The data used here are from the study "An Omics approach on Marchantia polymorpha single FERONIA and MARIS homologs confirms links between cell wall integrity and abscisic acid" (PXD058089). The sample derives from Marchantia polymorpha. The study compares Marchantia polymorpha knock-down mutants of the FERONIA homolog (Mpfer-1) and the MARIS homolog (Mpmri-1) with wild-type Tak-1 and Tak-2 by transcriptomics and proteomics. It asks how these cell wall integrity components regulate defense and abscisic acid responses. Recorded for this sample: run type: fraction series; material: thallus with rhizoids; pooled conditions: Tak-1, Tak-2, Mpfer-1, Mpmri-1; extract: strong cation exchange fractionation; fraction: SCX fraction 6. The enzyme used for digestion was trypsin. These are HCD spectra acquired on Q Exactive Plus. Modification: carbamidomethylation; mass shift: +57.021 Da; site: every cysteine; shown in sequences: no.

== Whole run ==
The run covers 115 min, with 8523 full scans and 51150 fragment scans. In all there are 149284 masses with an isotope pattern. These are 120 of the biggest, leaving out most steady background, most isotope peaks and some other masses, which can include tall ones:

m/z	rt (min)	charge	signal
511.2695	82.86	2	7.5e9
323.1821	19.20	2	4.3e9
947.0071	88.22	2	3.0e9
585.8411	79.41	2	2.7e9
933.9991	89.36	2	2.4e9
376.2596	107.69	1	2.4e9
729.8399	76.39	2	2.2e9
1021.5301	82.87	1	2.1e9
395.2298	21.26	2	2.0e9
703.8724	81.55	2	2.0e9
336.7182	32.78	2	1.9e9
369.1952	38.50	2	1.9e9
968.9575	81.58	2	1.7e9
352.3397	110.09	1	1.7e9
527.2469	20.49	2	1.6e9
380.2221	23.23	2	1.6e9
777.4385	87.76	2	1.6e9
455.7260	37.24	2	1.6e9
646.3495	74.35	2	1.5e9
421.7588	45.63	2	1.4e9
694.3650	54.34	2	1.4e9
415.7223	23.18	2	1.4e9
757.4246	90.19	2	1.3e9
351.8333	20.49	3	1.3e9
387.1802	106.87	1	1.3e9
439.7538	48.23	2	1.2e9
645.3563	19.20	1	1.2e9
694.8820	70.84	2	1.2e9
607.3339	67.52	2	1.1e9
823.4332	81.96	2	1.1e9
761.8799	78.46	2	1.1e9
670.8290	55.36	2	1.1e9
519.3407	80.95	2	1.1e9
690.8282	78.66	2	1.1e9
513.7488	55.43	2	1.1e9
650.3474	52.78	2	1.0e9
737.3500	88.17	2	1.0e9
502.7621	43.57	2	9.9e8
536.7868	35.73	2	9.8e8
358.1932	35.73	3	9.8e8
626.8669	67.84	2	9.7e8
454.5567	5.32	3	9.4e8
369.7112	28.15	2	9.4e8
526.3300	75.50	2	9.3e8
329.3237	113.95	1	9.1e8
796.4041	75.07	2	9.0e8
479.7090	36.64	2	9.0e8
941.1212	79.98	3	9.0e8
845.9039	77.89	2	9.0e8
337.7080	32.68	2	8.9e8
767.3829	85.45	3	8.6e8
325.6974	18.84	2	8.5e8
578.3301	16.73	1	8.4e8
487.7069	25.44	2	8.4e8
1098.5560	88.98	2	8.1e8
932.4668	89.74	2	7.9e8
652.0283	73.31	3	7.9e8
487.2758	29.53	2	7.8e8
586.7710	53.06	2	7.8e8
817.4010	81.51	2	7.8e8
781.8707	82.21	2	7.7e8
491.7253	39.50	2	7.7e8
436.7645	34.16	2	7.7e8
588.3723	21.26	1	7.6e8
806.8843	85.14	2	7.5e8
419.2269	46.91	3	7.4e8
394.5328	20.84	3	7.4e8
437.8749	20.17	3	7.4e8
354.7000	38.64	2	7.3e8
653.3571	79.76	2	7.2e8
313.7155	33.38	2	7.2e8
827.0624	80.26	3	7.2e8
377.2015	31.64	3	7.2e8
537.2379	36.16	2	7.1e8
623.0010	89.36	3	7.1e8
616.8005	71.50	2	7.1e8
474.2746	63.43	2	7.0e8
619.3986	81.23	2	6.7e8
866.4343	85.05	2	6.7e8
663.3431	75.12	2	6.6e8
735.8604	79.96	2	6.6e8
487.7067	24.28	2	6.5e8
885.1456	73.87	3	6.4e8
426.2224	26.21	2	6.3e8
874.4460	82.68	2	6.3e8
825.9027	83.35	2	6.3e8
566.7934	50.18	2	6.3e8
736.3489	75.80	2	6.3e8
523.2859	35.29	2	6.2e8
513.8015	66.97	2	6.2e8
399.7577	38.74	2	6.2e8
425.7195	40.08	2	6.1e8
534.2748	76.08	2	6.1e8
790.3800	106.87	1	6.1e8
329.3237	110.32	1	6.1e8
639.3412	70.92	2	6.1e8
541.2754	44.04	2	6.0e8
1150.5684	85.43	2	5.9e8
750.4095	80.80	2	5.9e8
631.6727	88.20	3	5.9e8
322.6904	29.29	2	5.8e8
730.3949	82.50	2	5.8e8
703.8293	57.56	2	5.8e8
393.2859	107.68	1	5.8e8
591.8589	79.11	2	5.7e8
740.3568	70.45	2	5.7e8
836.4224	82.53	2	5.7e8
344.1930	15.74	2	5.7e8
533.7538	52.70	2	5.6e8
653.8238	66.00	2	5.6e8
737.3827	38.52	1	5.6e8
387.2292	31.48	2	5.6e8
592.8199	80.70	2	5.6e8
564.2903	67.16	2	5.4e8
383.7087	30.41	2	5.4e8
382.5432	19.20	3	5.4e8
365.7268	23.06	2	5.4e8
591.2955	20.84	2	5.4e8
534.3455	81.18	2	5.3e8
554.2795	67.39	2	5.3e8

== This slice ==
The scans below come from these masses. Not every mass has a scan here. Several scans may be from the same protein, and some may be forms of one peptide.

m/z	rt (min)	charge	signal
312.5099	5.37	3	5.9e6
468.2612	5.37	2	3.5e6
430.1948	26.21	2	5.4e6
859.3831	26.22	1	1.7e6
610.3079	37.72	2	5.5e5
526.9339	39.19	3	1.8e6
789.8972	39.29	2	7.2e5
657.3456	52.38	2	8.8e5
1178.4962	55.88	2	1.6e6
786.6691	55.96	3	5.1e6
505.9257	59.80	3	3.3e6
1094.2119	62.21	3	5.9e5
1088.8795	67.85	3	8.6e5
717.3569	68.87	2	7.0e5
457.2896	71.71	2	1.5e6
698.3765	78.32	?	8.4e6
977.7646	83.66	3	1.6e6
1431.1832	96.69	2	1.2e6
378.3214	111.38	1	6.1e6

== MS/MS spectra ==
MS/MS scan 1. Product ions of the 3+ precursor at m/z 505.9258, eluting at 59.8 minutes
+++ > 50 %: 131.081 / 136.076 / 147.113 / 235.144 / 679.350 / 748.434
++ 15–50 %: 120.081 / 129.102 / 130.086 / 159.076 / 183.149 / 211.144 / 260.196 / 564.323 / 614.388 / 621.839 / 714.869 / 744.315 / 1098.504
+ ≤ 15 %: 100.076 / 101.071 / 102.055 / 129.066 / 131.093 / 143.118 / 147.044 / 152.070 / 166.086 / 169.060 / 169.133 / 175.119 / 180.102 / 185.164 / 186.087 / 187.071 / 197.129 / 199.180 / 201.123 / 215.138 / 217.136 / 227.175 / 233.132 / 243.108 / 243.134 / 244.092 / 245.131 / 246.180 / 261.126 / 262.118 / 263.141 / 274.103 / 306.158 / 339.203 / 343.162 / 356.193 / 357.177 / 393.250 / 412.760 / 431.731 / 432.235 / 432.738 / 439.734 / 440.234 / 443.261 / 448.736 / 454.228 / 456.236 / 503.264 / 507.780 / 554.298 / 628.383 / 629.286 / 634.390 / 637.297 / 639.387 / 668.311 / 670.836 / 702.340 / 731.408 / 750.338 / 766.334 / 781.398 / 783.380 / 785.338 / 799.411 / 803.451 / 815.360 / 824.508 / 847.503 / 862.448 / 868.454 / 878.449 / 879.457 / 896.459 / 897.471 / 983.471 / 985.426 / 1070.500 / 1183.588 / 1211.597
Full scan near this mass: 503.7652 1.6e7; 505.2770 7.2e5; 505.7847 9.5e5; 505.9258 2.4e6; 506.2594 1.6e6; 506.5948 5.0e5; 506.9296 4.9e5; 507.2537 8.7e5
Peptide call: SADDLERDPSGLIK
Chance of being right: 99%
Protein: Methyltransferase type 11 domain-containing protein (Mp_4g15090, A0AAF6BA30)
Peak identities:
a2	131.081
y12^2+	679.350
y1	147.113
b2	159.076
y1-NH3	130.086
y1-H2O	129.102
y6	614.388
y13^2+	714.869
y11^2+	621.839
y2	260.196
y10^2+	564.323
y9^2+	507.780
b3	274.103
y12-NH3^2+	670.836
y8^2+	443.261
immonium E	102.055

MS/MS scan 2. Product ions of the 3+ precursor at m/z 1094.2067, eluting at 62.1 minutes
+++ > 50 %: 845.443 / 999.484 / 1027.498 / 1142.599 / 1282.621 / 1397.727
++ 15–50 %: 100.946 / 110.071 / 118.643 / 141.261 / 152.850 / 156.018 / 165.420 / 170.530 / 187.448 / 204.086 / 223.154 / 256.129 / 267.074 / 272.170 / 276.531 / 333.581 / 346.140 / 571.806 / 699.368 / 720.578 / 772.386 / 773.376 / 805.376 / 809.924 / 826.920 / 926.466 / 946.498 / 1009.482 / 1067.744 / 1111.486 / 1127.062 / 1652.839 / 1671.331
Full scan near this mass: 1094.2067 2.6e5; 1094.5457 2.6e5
Peptide call: KVEGQETPGTPGTPM(ox)TPGTPGTPVTPSTGQSLR at M+1
Chance of being right: 85%
Protein: Protein SDA1 (Mp_5g17670, A0AAF6BJF2)
Peak identities:
y14	1397.727
y11	1142.599
b13	1282.621
b10	1027.498
y8	845.443
y20^2+	999.484
y14^2+	699.368
b7	772.386
y17^2+	826.920
y17	1652.839
y23^2+	1127.062
int. TPG	256.129
b10-H2O	1009.482
b9	926.466
int. TPM(ox)	346.140
y11^2+	571.806
b16-H2O^2+	805.376
y9	946.498

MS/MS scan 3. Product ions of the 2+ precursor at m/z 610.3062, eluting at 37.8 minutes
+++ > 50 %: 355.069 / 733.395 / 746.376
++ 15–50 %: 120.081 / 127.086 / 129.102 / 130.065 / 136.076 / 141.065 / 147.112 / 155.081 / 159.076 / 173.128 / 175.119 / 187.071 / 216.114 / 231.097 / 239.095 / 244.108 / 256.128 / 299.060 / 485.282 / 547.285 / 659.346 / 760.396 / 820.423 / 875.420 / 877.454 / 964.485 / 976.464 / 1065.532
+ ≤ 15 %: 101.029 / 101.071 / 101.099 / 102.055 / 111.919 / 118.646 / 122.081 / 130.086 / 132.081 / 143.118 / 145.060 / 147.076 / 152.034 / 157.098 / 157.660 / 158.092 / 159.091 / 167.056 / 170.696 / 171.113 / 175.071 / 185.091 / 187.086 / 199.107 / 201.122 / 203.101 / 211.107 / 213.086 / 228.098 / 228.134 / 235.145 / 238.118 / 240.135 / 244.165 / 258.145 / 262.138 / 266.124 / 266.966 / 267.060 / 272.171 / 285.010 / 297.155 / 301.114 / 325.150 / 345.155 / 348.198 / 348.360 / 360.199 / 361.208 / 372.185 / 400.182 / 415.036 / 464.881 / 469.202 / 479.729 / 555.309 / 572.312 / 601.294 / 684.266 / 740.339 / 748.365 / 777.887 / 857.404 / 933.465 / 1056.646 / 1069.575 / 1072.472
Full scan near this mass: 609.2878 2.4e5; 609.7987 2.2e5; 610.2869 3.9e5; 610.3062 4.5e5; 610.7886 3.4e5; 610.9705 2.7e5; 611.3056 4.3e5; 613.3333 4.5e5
Peptide call: GPTSGSPYLANR
Chance of being right: 99%
Protein: Fe2OG dioxygenase domain-containing protein (AXG93_2569s1000, A0A176VJQ3)
Peak identities:
y6	733.395
y9	964.485
y8	877.454
b2	155.081
y10	1065.532
a2	127.086
y1	175.119
immonium Y	136.076
b3	256.128
y7	820.423
b3-H2O	238.118
b4-H2O	325.150
b6-H2O	469.202
parent-H2O^2+	601.294
y1-NH3	158.092
b5	400.182
a3	228.134
y3	360.199
a5	372.185
Looks chimeric with: GWTESSSPNVR (2+, m/z 610.29): b2 244.108, b3 345.155, y4 485.282, y5 572.312, y6 659.346, y7 746.376, y8 875.420, y9 976.464

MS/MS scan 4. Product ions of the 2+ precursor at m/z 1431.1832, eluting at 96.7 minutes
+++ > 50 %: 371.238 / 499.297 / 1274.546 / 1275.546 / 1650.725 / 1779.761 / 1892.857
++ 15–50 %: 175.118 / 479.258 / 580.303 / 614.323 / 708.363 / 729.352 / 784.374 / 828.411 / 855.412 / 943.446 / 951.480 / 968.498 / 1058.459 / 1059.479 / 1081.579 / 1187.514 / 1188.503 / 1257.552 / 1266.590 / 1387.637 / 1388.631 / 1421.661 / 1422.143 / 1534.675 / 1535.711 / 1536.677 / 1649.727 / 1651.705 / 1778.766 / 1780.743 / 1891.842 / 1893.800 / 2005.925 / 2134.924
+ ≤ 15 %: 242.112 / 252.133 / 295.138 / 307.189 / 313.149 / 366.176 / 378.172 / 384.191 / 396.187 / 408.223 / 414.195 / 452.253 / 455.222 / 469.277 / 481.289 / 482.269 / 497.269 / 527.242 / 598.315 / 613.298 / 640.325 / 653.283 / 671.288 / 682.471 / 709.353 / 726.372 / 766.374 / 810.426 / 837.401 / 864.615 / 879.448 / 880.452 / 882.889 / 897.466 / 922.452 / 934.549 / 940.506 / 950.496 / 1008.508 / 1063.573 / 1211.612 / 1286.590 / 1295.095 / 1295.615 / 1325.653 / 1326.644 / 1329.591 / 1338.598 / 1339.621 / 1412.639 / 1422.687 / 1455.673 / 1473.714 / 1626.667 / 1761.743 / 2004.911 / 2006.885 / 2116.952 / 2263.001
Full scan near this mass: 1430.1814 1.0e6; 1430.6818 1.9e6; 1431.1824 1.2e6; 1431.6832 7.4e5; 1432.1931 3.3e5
Peptide call: LASGPATQELLEDFLSEDDVDDQPVR at M+2
Chance of being right: 99%
Protein: MACPF domain-containing protein (Mp_3g11590, A0AAF6AZR5)
Peak identities:
y4	499.297
y11 13C	1275.546
y11	1274.546
y15 13C	1779.761
y3	371.238
y14 13C	1650.725
y16 13C	1892.857
y1	175.118
y15	1778.766
y6	729.352
y12 13C	1388.631
y5	614.323
y17 13C	2005.925
y14	1649.727
y9	1058.459
y12	1387.637
y10	1187.514
parent-NH3^2+	1421.661
y8	943.446
b10	968.498
y16	1891.842
y7	828.411
b9	855.412
y13	1534.675
b11	1081.579
b7-H2O	580.303
b8-H2O	708.363
b10-NH3	951.480
b6-H2O	479.258
b9-H2O	837.401
b6	497.269
y24-NH3^2+	1329.591
b8	726.372
b8-NH3	709.353
y4-NH3	482.269
b5-H2O	408.223
b7	598.315
b10-H2O	950.496
int. PATQEL	640.325
y17	2004.911
y15-NH3	1761.743
b13	1325.653
b11-H2O	1063.573
int. ASGP	313.149
int. PATQE	527.242
int. SGP	242.112
y18-NH3	2116.952
a6	469.277
y4-H2O	481.289
b14-NH3	1455.673
a10	940.506

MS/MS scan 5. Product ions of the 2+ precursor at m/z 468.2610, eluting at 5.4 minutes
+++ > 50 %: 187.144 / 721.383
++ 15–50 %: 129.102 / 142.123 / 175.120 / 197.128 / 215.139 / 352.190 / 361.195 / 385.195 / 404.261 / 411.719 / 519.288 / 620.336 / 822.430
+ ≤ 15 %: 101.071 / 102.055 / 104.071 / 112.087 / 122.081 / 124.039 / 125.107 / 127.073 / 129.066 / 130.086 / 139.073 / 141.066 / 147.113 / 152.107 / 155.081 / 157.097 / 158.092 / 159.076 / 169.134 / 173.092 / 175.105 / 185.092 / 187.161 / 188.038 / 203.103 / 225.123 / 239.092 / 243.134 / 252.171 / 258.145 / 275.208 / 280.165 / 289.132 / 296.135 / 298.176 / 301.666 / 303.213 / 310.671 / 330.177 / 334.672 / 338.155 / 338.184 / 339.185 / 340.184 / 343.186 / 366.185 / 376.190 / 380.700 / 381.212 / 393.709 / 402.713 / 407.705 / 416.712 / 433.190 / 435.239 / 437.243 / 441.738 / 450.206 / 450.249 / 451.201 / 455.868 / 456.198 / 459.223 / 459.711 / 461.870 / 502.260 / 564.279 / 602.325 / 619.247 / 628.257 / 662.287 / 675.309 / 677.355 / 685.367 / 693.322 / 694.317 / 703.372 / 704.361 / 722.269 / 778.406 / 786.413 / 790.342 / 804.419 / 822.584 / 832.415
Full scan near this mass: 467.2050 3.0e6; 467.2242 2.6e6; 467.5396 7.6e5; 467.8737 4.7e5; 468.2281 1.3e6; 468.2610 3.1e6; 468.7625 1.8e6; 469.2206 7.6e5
Peptide call: LTTTDTKR
Chance of being right: 99%
Protein: MACPF domain-containing protein (Mp_3g11590, A0AAF6AZR5)
Peak identities:
y6	721.383
a2	187.144
b2	215.139
y7	822.430
y5	620.336
y6^2+	361.195
y7^2+	411.719
b2-H2O	197.128
y4	519.288
y1	175.120
y3	404.261
y6-H2O^2+	352.190
b3-H2O	298.176
int. TT	203.103
y5^2+	310.671
int. TT-H2O	185.092
y7-H2O^2+	402.713
y6-H2O	703.372
y6-NH3	704.361
y1-NH3	158.092
y5-H2O^2+	301.666
y7-H2O	804.419
y2	303.213
y5-H2O	602.325
y4-NH3	502.260
immonium R-NH3	112.087

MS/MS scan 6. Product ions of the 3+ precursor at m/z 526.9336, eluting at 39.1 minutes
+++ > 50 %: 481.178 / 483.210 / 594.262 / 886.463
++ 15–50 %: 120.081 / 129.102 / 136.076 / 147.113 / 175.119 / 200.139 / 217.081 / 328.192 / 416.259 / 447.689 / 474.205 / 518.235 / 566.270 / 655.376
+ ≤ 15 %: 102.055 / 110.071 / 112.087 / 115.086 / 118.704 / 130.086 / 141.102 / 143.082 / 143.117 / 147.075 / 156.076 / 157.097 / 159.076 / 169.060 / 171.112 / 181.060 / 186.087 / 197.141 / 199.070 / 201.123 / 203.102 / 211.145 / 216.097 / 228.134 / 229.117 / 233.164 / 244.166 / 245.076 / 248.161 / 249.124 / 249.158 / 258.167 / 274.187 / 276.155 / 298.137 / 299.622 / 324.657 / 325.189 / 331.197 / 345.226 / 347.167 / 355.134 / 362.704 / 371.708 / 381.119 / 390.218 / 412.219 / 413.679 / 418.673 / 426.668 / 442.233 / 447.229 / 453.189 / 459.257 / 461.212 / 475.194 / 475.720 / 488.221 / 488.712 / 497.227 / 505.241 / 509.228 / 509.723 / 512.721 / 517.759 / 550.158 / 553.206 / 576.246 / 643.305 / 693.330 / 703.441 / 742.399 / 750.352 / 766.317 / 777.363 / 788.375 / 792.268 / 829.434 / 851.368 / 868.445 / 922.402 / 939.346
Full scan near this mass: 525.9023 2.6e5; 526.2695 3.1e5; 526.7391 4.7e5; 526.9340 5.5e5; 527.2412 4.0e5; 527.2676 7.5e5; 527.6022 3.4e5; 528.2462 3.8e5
Peptide call: HGN(deam)GNLVGSSPVQSPK
Chance of being right: 65%
Competing matches: HGNGN(deam)LVGSSPVQSPK (prob. 30%)
Protein: Serine/threonine-protein phosphatase 2A 55 kDa regulatory subunit B (AXG93_1054s1300, A0A176WPA0)
Peak identities for the leading candidate:
b6	594.262
y9	886.463
b5	481.178
y6	655.376
y6^2+	328.192
y1	147.113
a6	566.270
y1-H2O	129.102
y3	331.197
y1-NH3	130.086
y2	244.166
b6-H2O	576.246
b7	693.330
y4	459.257
y8	829.434
y7-H2O^2+	362.704
b8	750.352
y4-NH3	442.233
b7^2+	347.167
int. SPVQ	412.219
int. PVQ	325.189
immonium H	110.071
y9-H2O	868.445
y7^2+	371.708
y3-H2O^2+	157.097

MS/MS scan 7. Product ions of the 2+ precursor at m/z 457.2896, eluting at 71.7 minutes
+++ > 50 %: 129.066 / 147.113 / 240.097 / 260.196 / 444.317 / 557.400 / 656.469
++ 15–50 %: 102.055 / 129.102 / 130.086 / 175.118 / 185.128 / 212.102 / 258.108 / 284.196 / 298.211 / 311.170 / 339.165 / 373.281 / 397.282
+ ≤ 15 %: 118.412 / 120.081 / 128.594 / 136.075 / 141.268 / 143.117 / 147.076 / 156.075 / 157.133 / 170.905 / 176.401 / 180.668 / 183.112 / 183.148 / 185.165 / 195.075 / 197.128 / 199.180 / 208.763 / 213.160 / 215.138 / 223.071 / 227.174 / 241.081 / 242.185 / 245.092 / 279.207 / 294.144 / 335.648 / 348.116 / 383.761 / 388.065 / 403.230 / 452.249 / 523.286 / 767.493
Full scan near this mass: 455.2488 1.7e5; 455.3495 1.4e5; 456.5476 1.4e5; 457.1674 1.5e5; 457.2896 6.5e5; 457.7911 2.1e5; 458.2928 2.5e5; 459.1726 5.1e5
Peptide call: EQVLAILK
Chance of being right: 98%
Protein: Methyltransferase type 11 domain-containing protein (Mp_4g15090, A0AAF6BA30)
Peak identities:
b2-H2O	240.097
y2	260.196
y4	444.317
y5	557.400
y6	656.469
y1	147.113
b3-H2O	339.165
y1-H2O	129.102
y3	373.281
int. VLA	284.196
int. LAI	298.211
y1-NH3	130.086
a1	102.055
b2	258.108
int. LA	185.128
int. VLAI	397.282
int. VL-CO	185.165
int. IL-CO	199.180
int. LA-CO	157.133
b4-H2O	452.249
int. VL	213.160
y2-H2O	242.185
b2-NH3	241.081
int. IL	227.174
b5-H2O	523.286
y5^2+	279.207

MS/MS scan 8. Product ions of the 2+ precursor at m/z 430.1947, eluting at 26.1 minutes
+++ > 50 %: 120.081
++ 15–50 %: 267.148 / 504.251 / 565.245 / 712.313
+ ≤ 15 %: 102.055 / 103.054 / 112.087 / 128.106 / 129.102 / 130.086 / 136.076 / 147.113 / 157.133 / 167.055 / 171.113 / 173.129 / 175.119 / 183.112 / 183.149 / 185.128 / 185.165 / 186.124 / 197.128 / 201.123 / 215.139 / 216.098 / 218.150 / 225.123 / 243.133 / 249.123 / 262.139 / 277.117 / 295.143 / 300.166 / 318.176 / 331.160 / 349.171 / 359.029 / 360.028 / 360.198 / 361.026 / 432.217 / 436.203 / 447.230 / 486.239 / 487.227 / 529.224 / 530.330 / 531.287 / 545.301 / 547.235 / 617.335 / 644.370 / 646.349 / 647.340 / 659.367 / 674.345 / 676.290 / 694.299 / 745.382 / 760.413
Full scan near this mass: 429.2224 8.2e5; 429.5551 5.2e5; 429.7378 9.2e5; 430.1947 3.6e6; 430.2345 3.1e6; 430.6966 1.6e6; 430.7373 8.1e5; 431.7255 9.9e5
Peptide call: FFESSDK
Chance of being right: 99%
Protein: MACPF domain-containing protein (Mp_3g11590, A0AAF6AZR5)
Peak identities:
immonium F	120.081
a2	267.148
y5	565.245
y6	712.313
y4	436.203
y5-H2O	547.235
y1-H2O	129.102
y1	147.113
y3	349.171
y2	262.139
b2	295.143
int. FE	277.117
y1-NH3	130.086
immonium E	102.055
int. FE-CO	249.123
y3-H2O	331.160
y6-H2O	694.299

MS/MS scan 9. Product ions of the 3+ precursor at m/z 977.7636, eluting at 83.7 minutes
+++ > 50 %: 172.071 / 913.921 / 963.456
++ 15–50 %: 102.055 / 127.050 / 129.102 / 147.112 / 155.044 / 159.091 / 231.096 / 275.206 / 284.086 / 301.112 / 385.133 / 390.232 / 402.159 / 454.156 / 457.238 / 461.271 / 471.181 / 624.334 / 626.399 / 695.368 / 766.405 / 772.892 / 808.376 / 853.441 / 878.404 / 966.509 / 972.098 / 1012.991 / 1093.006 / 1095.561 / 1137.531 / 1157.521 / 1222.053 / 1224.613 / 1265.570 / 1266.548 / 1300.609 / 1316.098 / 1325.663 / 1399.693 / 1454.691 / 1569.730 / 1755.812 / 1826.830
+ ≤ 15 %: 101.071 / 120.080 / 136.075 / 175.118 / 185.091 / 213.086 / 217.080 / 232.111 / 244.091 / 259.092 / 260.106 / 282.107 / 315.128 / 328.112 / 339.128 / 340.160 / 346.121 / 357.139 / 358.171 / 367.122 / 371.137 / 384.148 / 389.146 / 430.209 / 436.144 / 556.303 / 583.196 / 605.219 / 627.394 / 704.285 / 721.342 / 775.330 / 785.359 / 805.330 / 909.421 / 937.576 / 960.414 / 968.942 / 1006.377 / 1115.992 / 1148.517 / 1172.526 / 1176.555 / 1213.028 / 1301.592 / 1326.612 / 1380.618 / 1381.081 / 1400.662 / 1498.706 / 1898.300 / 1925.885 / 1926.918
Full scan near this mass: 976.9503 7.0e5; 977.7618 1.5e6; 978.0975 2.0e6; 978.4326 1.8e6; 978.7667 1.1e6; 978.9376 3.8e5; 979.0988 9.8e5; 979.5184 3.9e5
Peptide call: GNETSEECVVAWDETEELSAAYADKK
Chance of being right: 99%
Protein: CP12 domain-containing protein (AXG93_3217s1500, A0A176VXM0)
Peak identities:
b2	172.071
y16^2+	913.921
y17^2+	963.456
y22^2+	1265.570
y19^2+	1093.006
y8	853.441
b3	301.112
y20^2+	1157.521
y2	275.206
y14	1569.730
b2-NH3	155.044
y23^2+	1316.098
b3-NH3	284.086
y16	1826.830
y15	1755.812
y21^2+	1222.053
y15^2+	878.404
y5	624.334
b4-NH3	385.133
y7	766.405
immonium W	159.091
y12	1325.663
y1-H2O	129.102
y9	966.509
y11	1224.613
y13	1454.691
b4	402.159
y6	695.368
y18^2+	1012.991
y4	461.271
y10	1095.561
y1	147.112
immonium E	102.055
y3	390.232
int. ET	231.096
parent-NH3^3+	972.098
b5-H2O	471.181
y20-H2O^2+	1148.517
b4-H2O	384.148
y14^2+	785.359
int. ECV	389.146
int. NE	244.091
int. ECV-H2O	371.137
int. ET-H2O	213.086
immonium Y	136.075
int. CV	260.106
y17	1925.885
int. CV-CO	232.111
int. SEE	346.121
y21-H2O^2+	1213.028
y24^2+	1380.618
int. SEE-H2O	328.112
int. SE	217.080
int. CVVA	430.209
b9	1006.377
int. EE	259.092

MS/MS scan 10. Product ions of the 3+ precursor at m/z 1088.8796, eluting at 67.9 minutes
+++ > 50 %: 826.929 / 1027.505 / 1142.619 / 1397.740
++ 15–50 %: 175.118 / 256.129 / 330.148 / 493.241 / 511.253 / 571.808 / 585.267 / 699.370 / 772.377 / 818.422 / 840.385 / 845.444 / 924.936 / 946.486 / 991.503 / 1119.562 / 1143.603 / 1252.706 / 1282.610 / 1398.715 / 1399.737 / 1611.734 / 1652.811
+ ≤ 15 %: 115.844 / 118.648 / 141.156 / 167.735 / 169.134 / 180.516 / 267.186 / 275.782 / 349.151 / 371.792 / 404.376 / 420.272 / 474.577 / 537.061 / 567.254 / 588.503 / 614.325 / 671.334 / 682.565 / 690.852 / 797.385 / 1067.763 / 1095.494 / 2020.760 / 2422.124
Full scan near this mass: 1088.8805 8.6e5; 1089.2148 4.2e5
Peptide call: KVEGQETPGTPGTPMTPGTPGTPVTPSTGQSLR at M+1
Chance of being right: 90%
Protein: Protein SDA1 (Mp_5g17670, A0AAF6BJF2)
Peak identities:
y14	1397.740
y11	1142.619
b10	1027.505
y17^2+	826.929
y8	845.444
b13	1282.610
b7	772.377
y9	946.486
y14^2+	699.370
int. TPG	256.129
y11^2+	571.808
y1	175.118
int. TPM	330.148
y20^2+	991.503
int. PGTPMT	585.267
b19-H2O^2+	924.936
y17-NH3^2+	818.422
y14-NH3^2+	690.852
b16-H2O^2+	797.385
b6	671.334

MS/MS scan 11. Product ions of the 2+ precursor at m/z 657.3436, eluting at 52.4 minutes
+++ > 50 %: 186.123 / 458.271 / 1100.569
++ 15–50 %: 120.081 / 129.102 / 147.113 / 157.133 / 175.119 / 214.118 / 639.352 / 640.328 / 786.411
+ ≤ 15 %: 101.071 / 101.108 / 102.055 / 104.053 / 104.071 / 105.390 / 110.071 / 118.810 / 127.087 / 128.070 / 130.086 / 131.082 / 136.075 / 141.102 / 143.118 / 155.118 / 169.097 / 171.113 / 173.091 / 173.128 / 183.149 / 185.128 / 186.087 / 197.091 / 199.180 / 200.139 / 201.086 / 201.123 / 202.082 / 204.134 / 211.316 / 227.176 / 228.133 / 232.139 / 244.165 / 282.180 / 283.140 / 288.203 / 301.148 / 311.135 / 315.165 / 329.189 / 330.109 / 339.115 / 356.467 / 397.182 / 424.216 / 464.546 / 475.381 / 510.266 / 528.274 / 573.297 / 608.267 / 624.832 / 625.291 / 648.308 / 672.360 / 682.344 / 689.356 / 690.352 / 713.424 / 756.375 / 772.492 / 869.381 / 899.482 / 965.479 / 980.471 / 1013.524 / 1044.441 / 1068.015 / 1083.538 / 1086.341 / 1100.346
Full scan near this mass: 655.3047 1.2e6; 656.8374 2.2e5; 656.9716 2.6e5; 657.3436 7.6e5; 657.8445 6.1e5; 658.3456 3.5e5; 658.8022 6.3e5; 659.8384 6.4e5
Peptide call: NVSNLNVDPSVR
Chance of being right: 99%
Protein: Serine/threonine-protein phosphatase 2A 55 kDa regulatory subunit B (AXG93_1054s1300, A0A176WPA0)
Peak identities:
y4	458.271
a2	186.123
y10	1100.569
b2	214.118
y7	786.411
y1	175.119
y5	573.297
y9	1013.524
y8	899.482
int. SN	202.082
b5	528.274
y6	672.360
y10-NH3	1083.538
b3-H2O	283.140
int. NL-CO	200.139
int. SNL	315.165
int. NL	228.133
b2-NH3	197.091
b3	301.148
b4-H2O	397.182
b5-H2O	510.266
b6-NH3	625.291

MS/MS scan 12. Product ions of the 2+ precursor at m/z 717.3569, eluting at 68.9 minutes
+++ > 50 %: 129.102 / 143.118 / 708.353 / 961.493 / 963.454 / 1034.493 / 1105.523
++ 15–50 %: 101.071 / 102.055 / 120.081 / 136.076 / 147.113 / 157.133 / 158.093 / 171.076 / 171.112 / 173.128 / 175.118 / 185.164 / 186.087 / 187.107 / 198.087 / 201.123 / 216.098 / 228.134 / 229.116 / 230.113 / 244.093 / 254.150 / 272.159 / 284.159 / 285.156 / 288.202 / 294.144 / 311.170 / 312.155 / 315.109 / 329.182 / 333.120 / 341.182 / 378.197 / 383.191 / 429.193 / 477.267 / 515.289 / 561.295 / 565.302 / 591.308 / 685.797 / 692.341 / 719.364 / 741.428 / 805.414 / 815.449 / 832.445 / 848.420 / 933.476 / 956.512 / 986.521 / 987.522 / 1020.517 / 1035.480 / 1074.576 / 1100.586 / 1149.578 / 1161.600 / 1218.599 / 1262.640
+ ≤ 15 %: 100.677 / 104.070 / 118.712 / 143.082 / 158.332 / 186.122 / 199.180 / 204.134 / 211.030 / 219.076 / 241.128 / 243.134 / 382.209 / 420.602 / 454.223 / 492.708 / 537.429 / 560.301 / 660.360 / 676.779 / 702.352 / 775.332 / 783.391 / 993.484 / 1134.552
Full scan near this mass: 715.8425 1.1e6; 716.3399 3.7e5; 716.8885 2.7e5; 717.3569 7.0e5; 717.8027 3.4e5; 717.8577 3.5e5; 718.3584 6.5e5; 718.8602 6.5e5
Peptide call: QSIAADMGVSGEIR
Chance of being right: 99%
Protein: MACPF domain-containing protein (Mp_3g11590, A0AAF6AZR5)
Peak identities:
parent-H2O^2+	708.353
y11	1105.523
y9	963.454
y10	1034.493
y1	175.118
y8	848.420
b2	216.098
y5	561.295
y2	288.202
b4-NH3	383.191
b2-H2O	198.087
y12	1218.599
b3-H2O	311.170
b3	329.182
a1	101.071
b3-NH3	312.155
y1-NH3	158.093
immonium E	102.055
int. SIA	272.159
int. SIA-H2O	254.150
y6	660.360
b4-H2O	382.209
b5-NH3	454.223

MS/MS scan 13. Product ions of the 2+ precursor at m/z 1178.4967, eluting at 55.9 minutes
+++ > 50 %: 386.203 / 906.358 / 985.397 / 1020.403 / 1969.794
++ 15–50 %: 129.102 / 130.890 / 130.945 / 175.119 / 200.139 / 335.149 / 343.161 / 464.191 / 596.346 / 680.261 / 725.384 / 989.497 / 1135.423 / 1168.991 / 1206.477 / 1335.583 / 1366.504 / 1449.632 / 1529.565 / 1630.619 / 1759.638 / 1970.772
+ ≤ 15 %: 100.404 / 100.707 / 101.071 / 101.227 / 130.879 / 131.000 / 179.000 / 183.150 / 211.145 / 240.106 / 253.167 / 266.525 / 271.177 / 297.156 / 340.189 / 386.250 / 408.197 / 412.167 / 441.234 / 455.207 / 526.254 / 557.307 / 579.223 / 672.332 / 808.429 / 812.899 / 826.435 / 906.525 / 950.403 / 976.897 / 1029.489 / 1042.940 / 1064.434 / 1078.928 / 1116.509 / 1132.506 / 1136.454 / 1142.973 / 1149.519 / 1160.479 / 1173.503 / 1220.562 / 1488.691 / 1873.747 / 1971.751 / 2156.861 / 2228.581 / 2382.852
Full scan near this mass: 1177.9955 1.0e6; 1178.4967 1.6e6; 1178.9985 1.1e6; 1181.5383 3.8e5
Peptide call: AKADPLETYCADNPETDECR at M+1
Chance of being right: 99%
Protein: CP12 domain-containing protein (AXG93_3217s1500, A0A176VXM0)
Peak identities:
b4	386.203
y8	1020.403
y7	906.358
y16^2+	985.397
y16	1969.794
y13	1630.619
y11	1366.504
parent-H2O^2+	1168.991
y3	464.191
b7	725.384
b12	1335.583
y12	1529.565
y10	1206.477
y9	1135.423
y5	680.261
y2	335.149
b2	200.139
b13	1449.632
b6	596.346
y1	175.119
b9	989.497
y14	1759.638
int. PLE	340.189
b8	826.435
y4	579.223
b3	271.177
int. PL-CO	183.150
b3-H2O	253.167
b10	1149.519
int. PL	211.145
y16-NH3^2+	976.897
b10-NH3	1132.506
int. PLET	441.234
b11	1220.562
b8-H2O	808.429

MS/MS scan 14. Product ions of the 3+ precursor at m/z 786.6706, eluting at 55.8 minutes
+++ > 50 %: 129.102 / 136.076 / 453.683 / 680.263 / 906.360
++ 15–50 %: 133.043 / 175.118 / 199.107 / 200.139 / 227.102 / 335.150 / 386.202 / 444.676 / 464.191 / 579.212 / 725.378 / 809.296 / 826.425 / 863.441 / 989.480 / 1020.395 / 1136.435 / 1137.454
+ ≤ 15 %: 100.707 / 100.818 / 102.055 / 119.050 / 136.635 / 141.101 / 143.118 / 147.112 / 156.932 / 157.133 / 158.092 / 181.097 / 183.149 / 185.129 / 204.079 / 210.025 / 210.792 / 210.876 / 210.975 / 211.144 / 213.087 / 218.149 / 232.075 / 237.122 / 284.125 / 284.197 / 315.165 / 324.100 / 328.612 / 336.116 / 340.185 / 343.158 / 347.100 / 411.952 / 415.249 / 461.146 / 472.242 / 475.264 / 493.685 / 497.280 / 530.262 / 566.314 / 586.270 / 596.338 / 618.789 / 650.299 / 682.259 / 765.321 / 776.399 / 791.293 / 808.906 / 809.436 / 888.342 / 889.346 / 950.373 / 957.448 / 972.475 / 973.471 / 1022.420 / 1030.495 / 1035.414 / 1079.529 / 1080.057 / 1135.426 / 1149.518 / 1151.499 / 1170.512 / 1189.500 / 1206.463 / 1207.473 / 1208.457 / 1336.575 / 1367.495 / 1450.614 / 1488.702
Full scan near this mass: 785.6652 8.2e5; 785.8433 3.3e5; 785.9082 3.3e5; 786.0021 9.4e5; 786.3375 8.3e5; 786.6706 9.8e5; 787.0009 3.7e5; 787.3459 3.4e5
Peptide call: AKADPLETYCADNPETDECR at M+3
Chance of being right: 99%
Protein: CP12 domain-containing protein (AXG93_3217s1500, A0A176VXM0)
Peak identities:
y7	906.360
immonium Y	136.076
y5	680.263
y7^2+	453.683
b2	200.139
b4	386.202
y3	464.191
immonium C(cam)	133.043
b7	725.378
y4	579.212
y2	335.150
y6	809.296
y1	175.118
int. PE	227.102
y7-H2O^2+	444.676
b9	989.480
int. PE-CO	199.107
b8	826.425
y8	1020.395
y9 13C	1136.435
y9	1135.426
b6	596.338
int. PL	211.144
int. CAD	347.100
int. PL-CO	183.149
int. CA	232.075
y10 13C	1207.473
int. PLE	340.185
y7-H2O 13C	889.346
y7-H2O	888.342
y10	1206.463
y6-H2O	791.293
immonium E	102.055
b14-NH3^2+	765.321
b10	1149.518
int. CADN	461.146
int. CA-CO	204.079
int. DP	213.087
int. ADP	284.125
int. YC	324.100
int. KAD	315.165
y1-NH3	158.092

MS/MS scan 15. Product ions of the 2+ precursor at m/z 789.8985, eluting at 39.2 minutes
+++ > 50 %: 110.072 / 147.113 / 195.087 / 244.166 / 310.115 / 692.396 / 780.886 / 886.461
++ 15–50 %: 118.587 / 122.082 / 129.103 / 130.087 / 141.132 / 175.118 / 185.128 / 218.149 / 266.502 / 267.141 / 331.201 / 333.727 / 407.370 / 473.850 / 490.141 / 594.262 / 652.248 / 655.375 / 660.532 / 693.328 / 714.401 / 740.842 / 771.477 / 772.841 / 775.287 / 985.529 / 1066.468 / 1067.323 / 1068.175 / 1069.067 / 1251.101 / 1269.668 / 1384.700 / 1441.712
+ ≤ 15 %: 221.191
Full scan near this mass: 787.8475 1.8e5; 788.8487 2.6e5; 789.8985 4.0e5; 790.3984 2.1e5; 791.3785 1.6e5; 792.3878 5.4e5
Peptide call: HGN(deam)GNLVGSSPVQSPK
Chance of being right: 99%
Protein: Serine/threonine-protein phosphatase 2A 55 kDa regulatory subunit B (AXG93_1054s1300, A0A176WPA0)
Peak identities:
y2	244.166
b2	195.087
y9	886.461
immonium H	110.072
b3	310.115
parent-H2O^2+	780.886
y1	147.113
y1-H2O	129.103
b7	693.328
y14	1384.700
b6	594.262
y3	331.201
y6	655.375
y10	985.529
y15	1441.712
y13	1269.668
y1-NH3	130.087

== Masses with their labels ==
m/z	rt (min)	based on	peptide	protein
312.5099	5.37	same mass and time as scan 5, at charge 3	LTTTDTKR	MACPF domain-containing protein (A0AAF6AZR5)
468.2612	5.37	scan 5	LTTTDTKR	MACPF domain-containing protein (A0AAF6AZR5)
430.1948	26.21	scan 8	FFESSDK	MACPF domain-containing protein (A0AAF6AZR5)
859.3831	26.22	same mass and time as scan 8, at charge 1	FFESSDK	MACPF domain-containing protein (A0AAF6AZR5)
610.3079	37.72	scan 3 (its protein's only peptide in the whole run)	GPTSGSPYLANR	Fe2OG dioxygenase domain-containing protein (A0A176VJQ3) (rests on one peptide)
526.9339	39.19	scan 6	HGN(deam)GNLVGSSPVQSPK (site uncertain)	Serine/threonine-protein phosphatase 2A 55 kDa regulatory subunit B (A0A176WPA0)
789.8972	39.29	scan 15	HGN(deam)GNLVGSSPVQSPK	Serine/threonine-protein phosphatase 2A 55 kDa regulatory subunit B (A0A176WPA0)
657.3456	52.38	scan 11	NVSNLNVDPSVR	Serine/threonine-protein phosphatase 2A 55 kDa regulatory subunit B (A0A176WPA0)
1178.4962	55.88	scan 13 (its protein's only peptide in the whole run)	AKADPLETYCADNPETDECR at M+1	CP12 domain-containing protein (A0A176VXM0) (rests on one peptide)
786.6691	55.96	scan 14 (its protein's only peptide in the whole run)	AKADPLETYCADNPETDECR at M+3	CP12 domain-containing protein (A0A176VXM0) (rests on one peptide)
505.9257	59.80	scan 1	SADDLERDPSGLIK	Methyltransferase type 11 domain-containing protein (A0AAF6BA30)
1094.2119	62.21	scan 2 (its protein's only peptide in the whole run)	KVEGQETPGTPGTPM(ox)TPGTPGTPVTPSTGQSLR at M+1	Protein SDA1 (A0AAF6BJF2) (rests on one peptide)
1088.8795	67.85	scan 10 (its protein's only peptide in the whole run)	KVEGQETPGTPGTPMTPGTPGTPVTPSTGQSLR at M+1	Protein SDA1 (A0AAF6BJF2) (rests on one peptide)
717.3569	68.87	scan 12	QSIAADMGVSGEIR	MACPF domain-containing protein (A0AAF6AZR5)
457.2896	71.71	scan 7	EQVLAILK	Methyltransferase type 11 domain-containing protein (A0AAF6BA30)
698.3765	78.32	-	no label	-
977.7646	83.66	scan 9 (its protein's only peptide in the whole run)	GNETSEECVVAWDETEELSAAYADKK	CP12 domain-containing protein (A0A176VXM0) (rests on one peptide)
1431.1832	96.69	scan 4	LASGPATQELLEDFLSEDDVDDQPVR at M+2	MACPF domain-containing protein (A0AAF6AZR5)
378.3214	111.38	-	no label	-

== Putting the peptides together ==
- Scans 1 and 7: 2 peptides of Methyltransferase type 11 domain-containing protein (Mp_4g15090, A0AAF6BA30). These scans cover residues 267-288 of its 302 residues.
- Scans 4, 5, 8 and 12: 4 peptides of MACPF domain-containing protein (Mp_3g11590, A0AAF6AZR5). These scans cover residues 139-145, 148-161, 307-314 and 326-351 of its 536 residues.
- Scans 6, 11 and 15: 2 peptides of Serine/threonine-protein phosphatase 2A 55 kDa regulatory subunit B (AXG93_1054s1300, A0A176WPA0). These scans cover residues 154-181 of its 522 residues.
- Scans 9, 13 and 14: 2 peptides of CP12 domain-containing protein (AXG93_3217s1500, A0A176VXM0). These scans cover residues 131-156 and 159-178 of its 182 residues.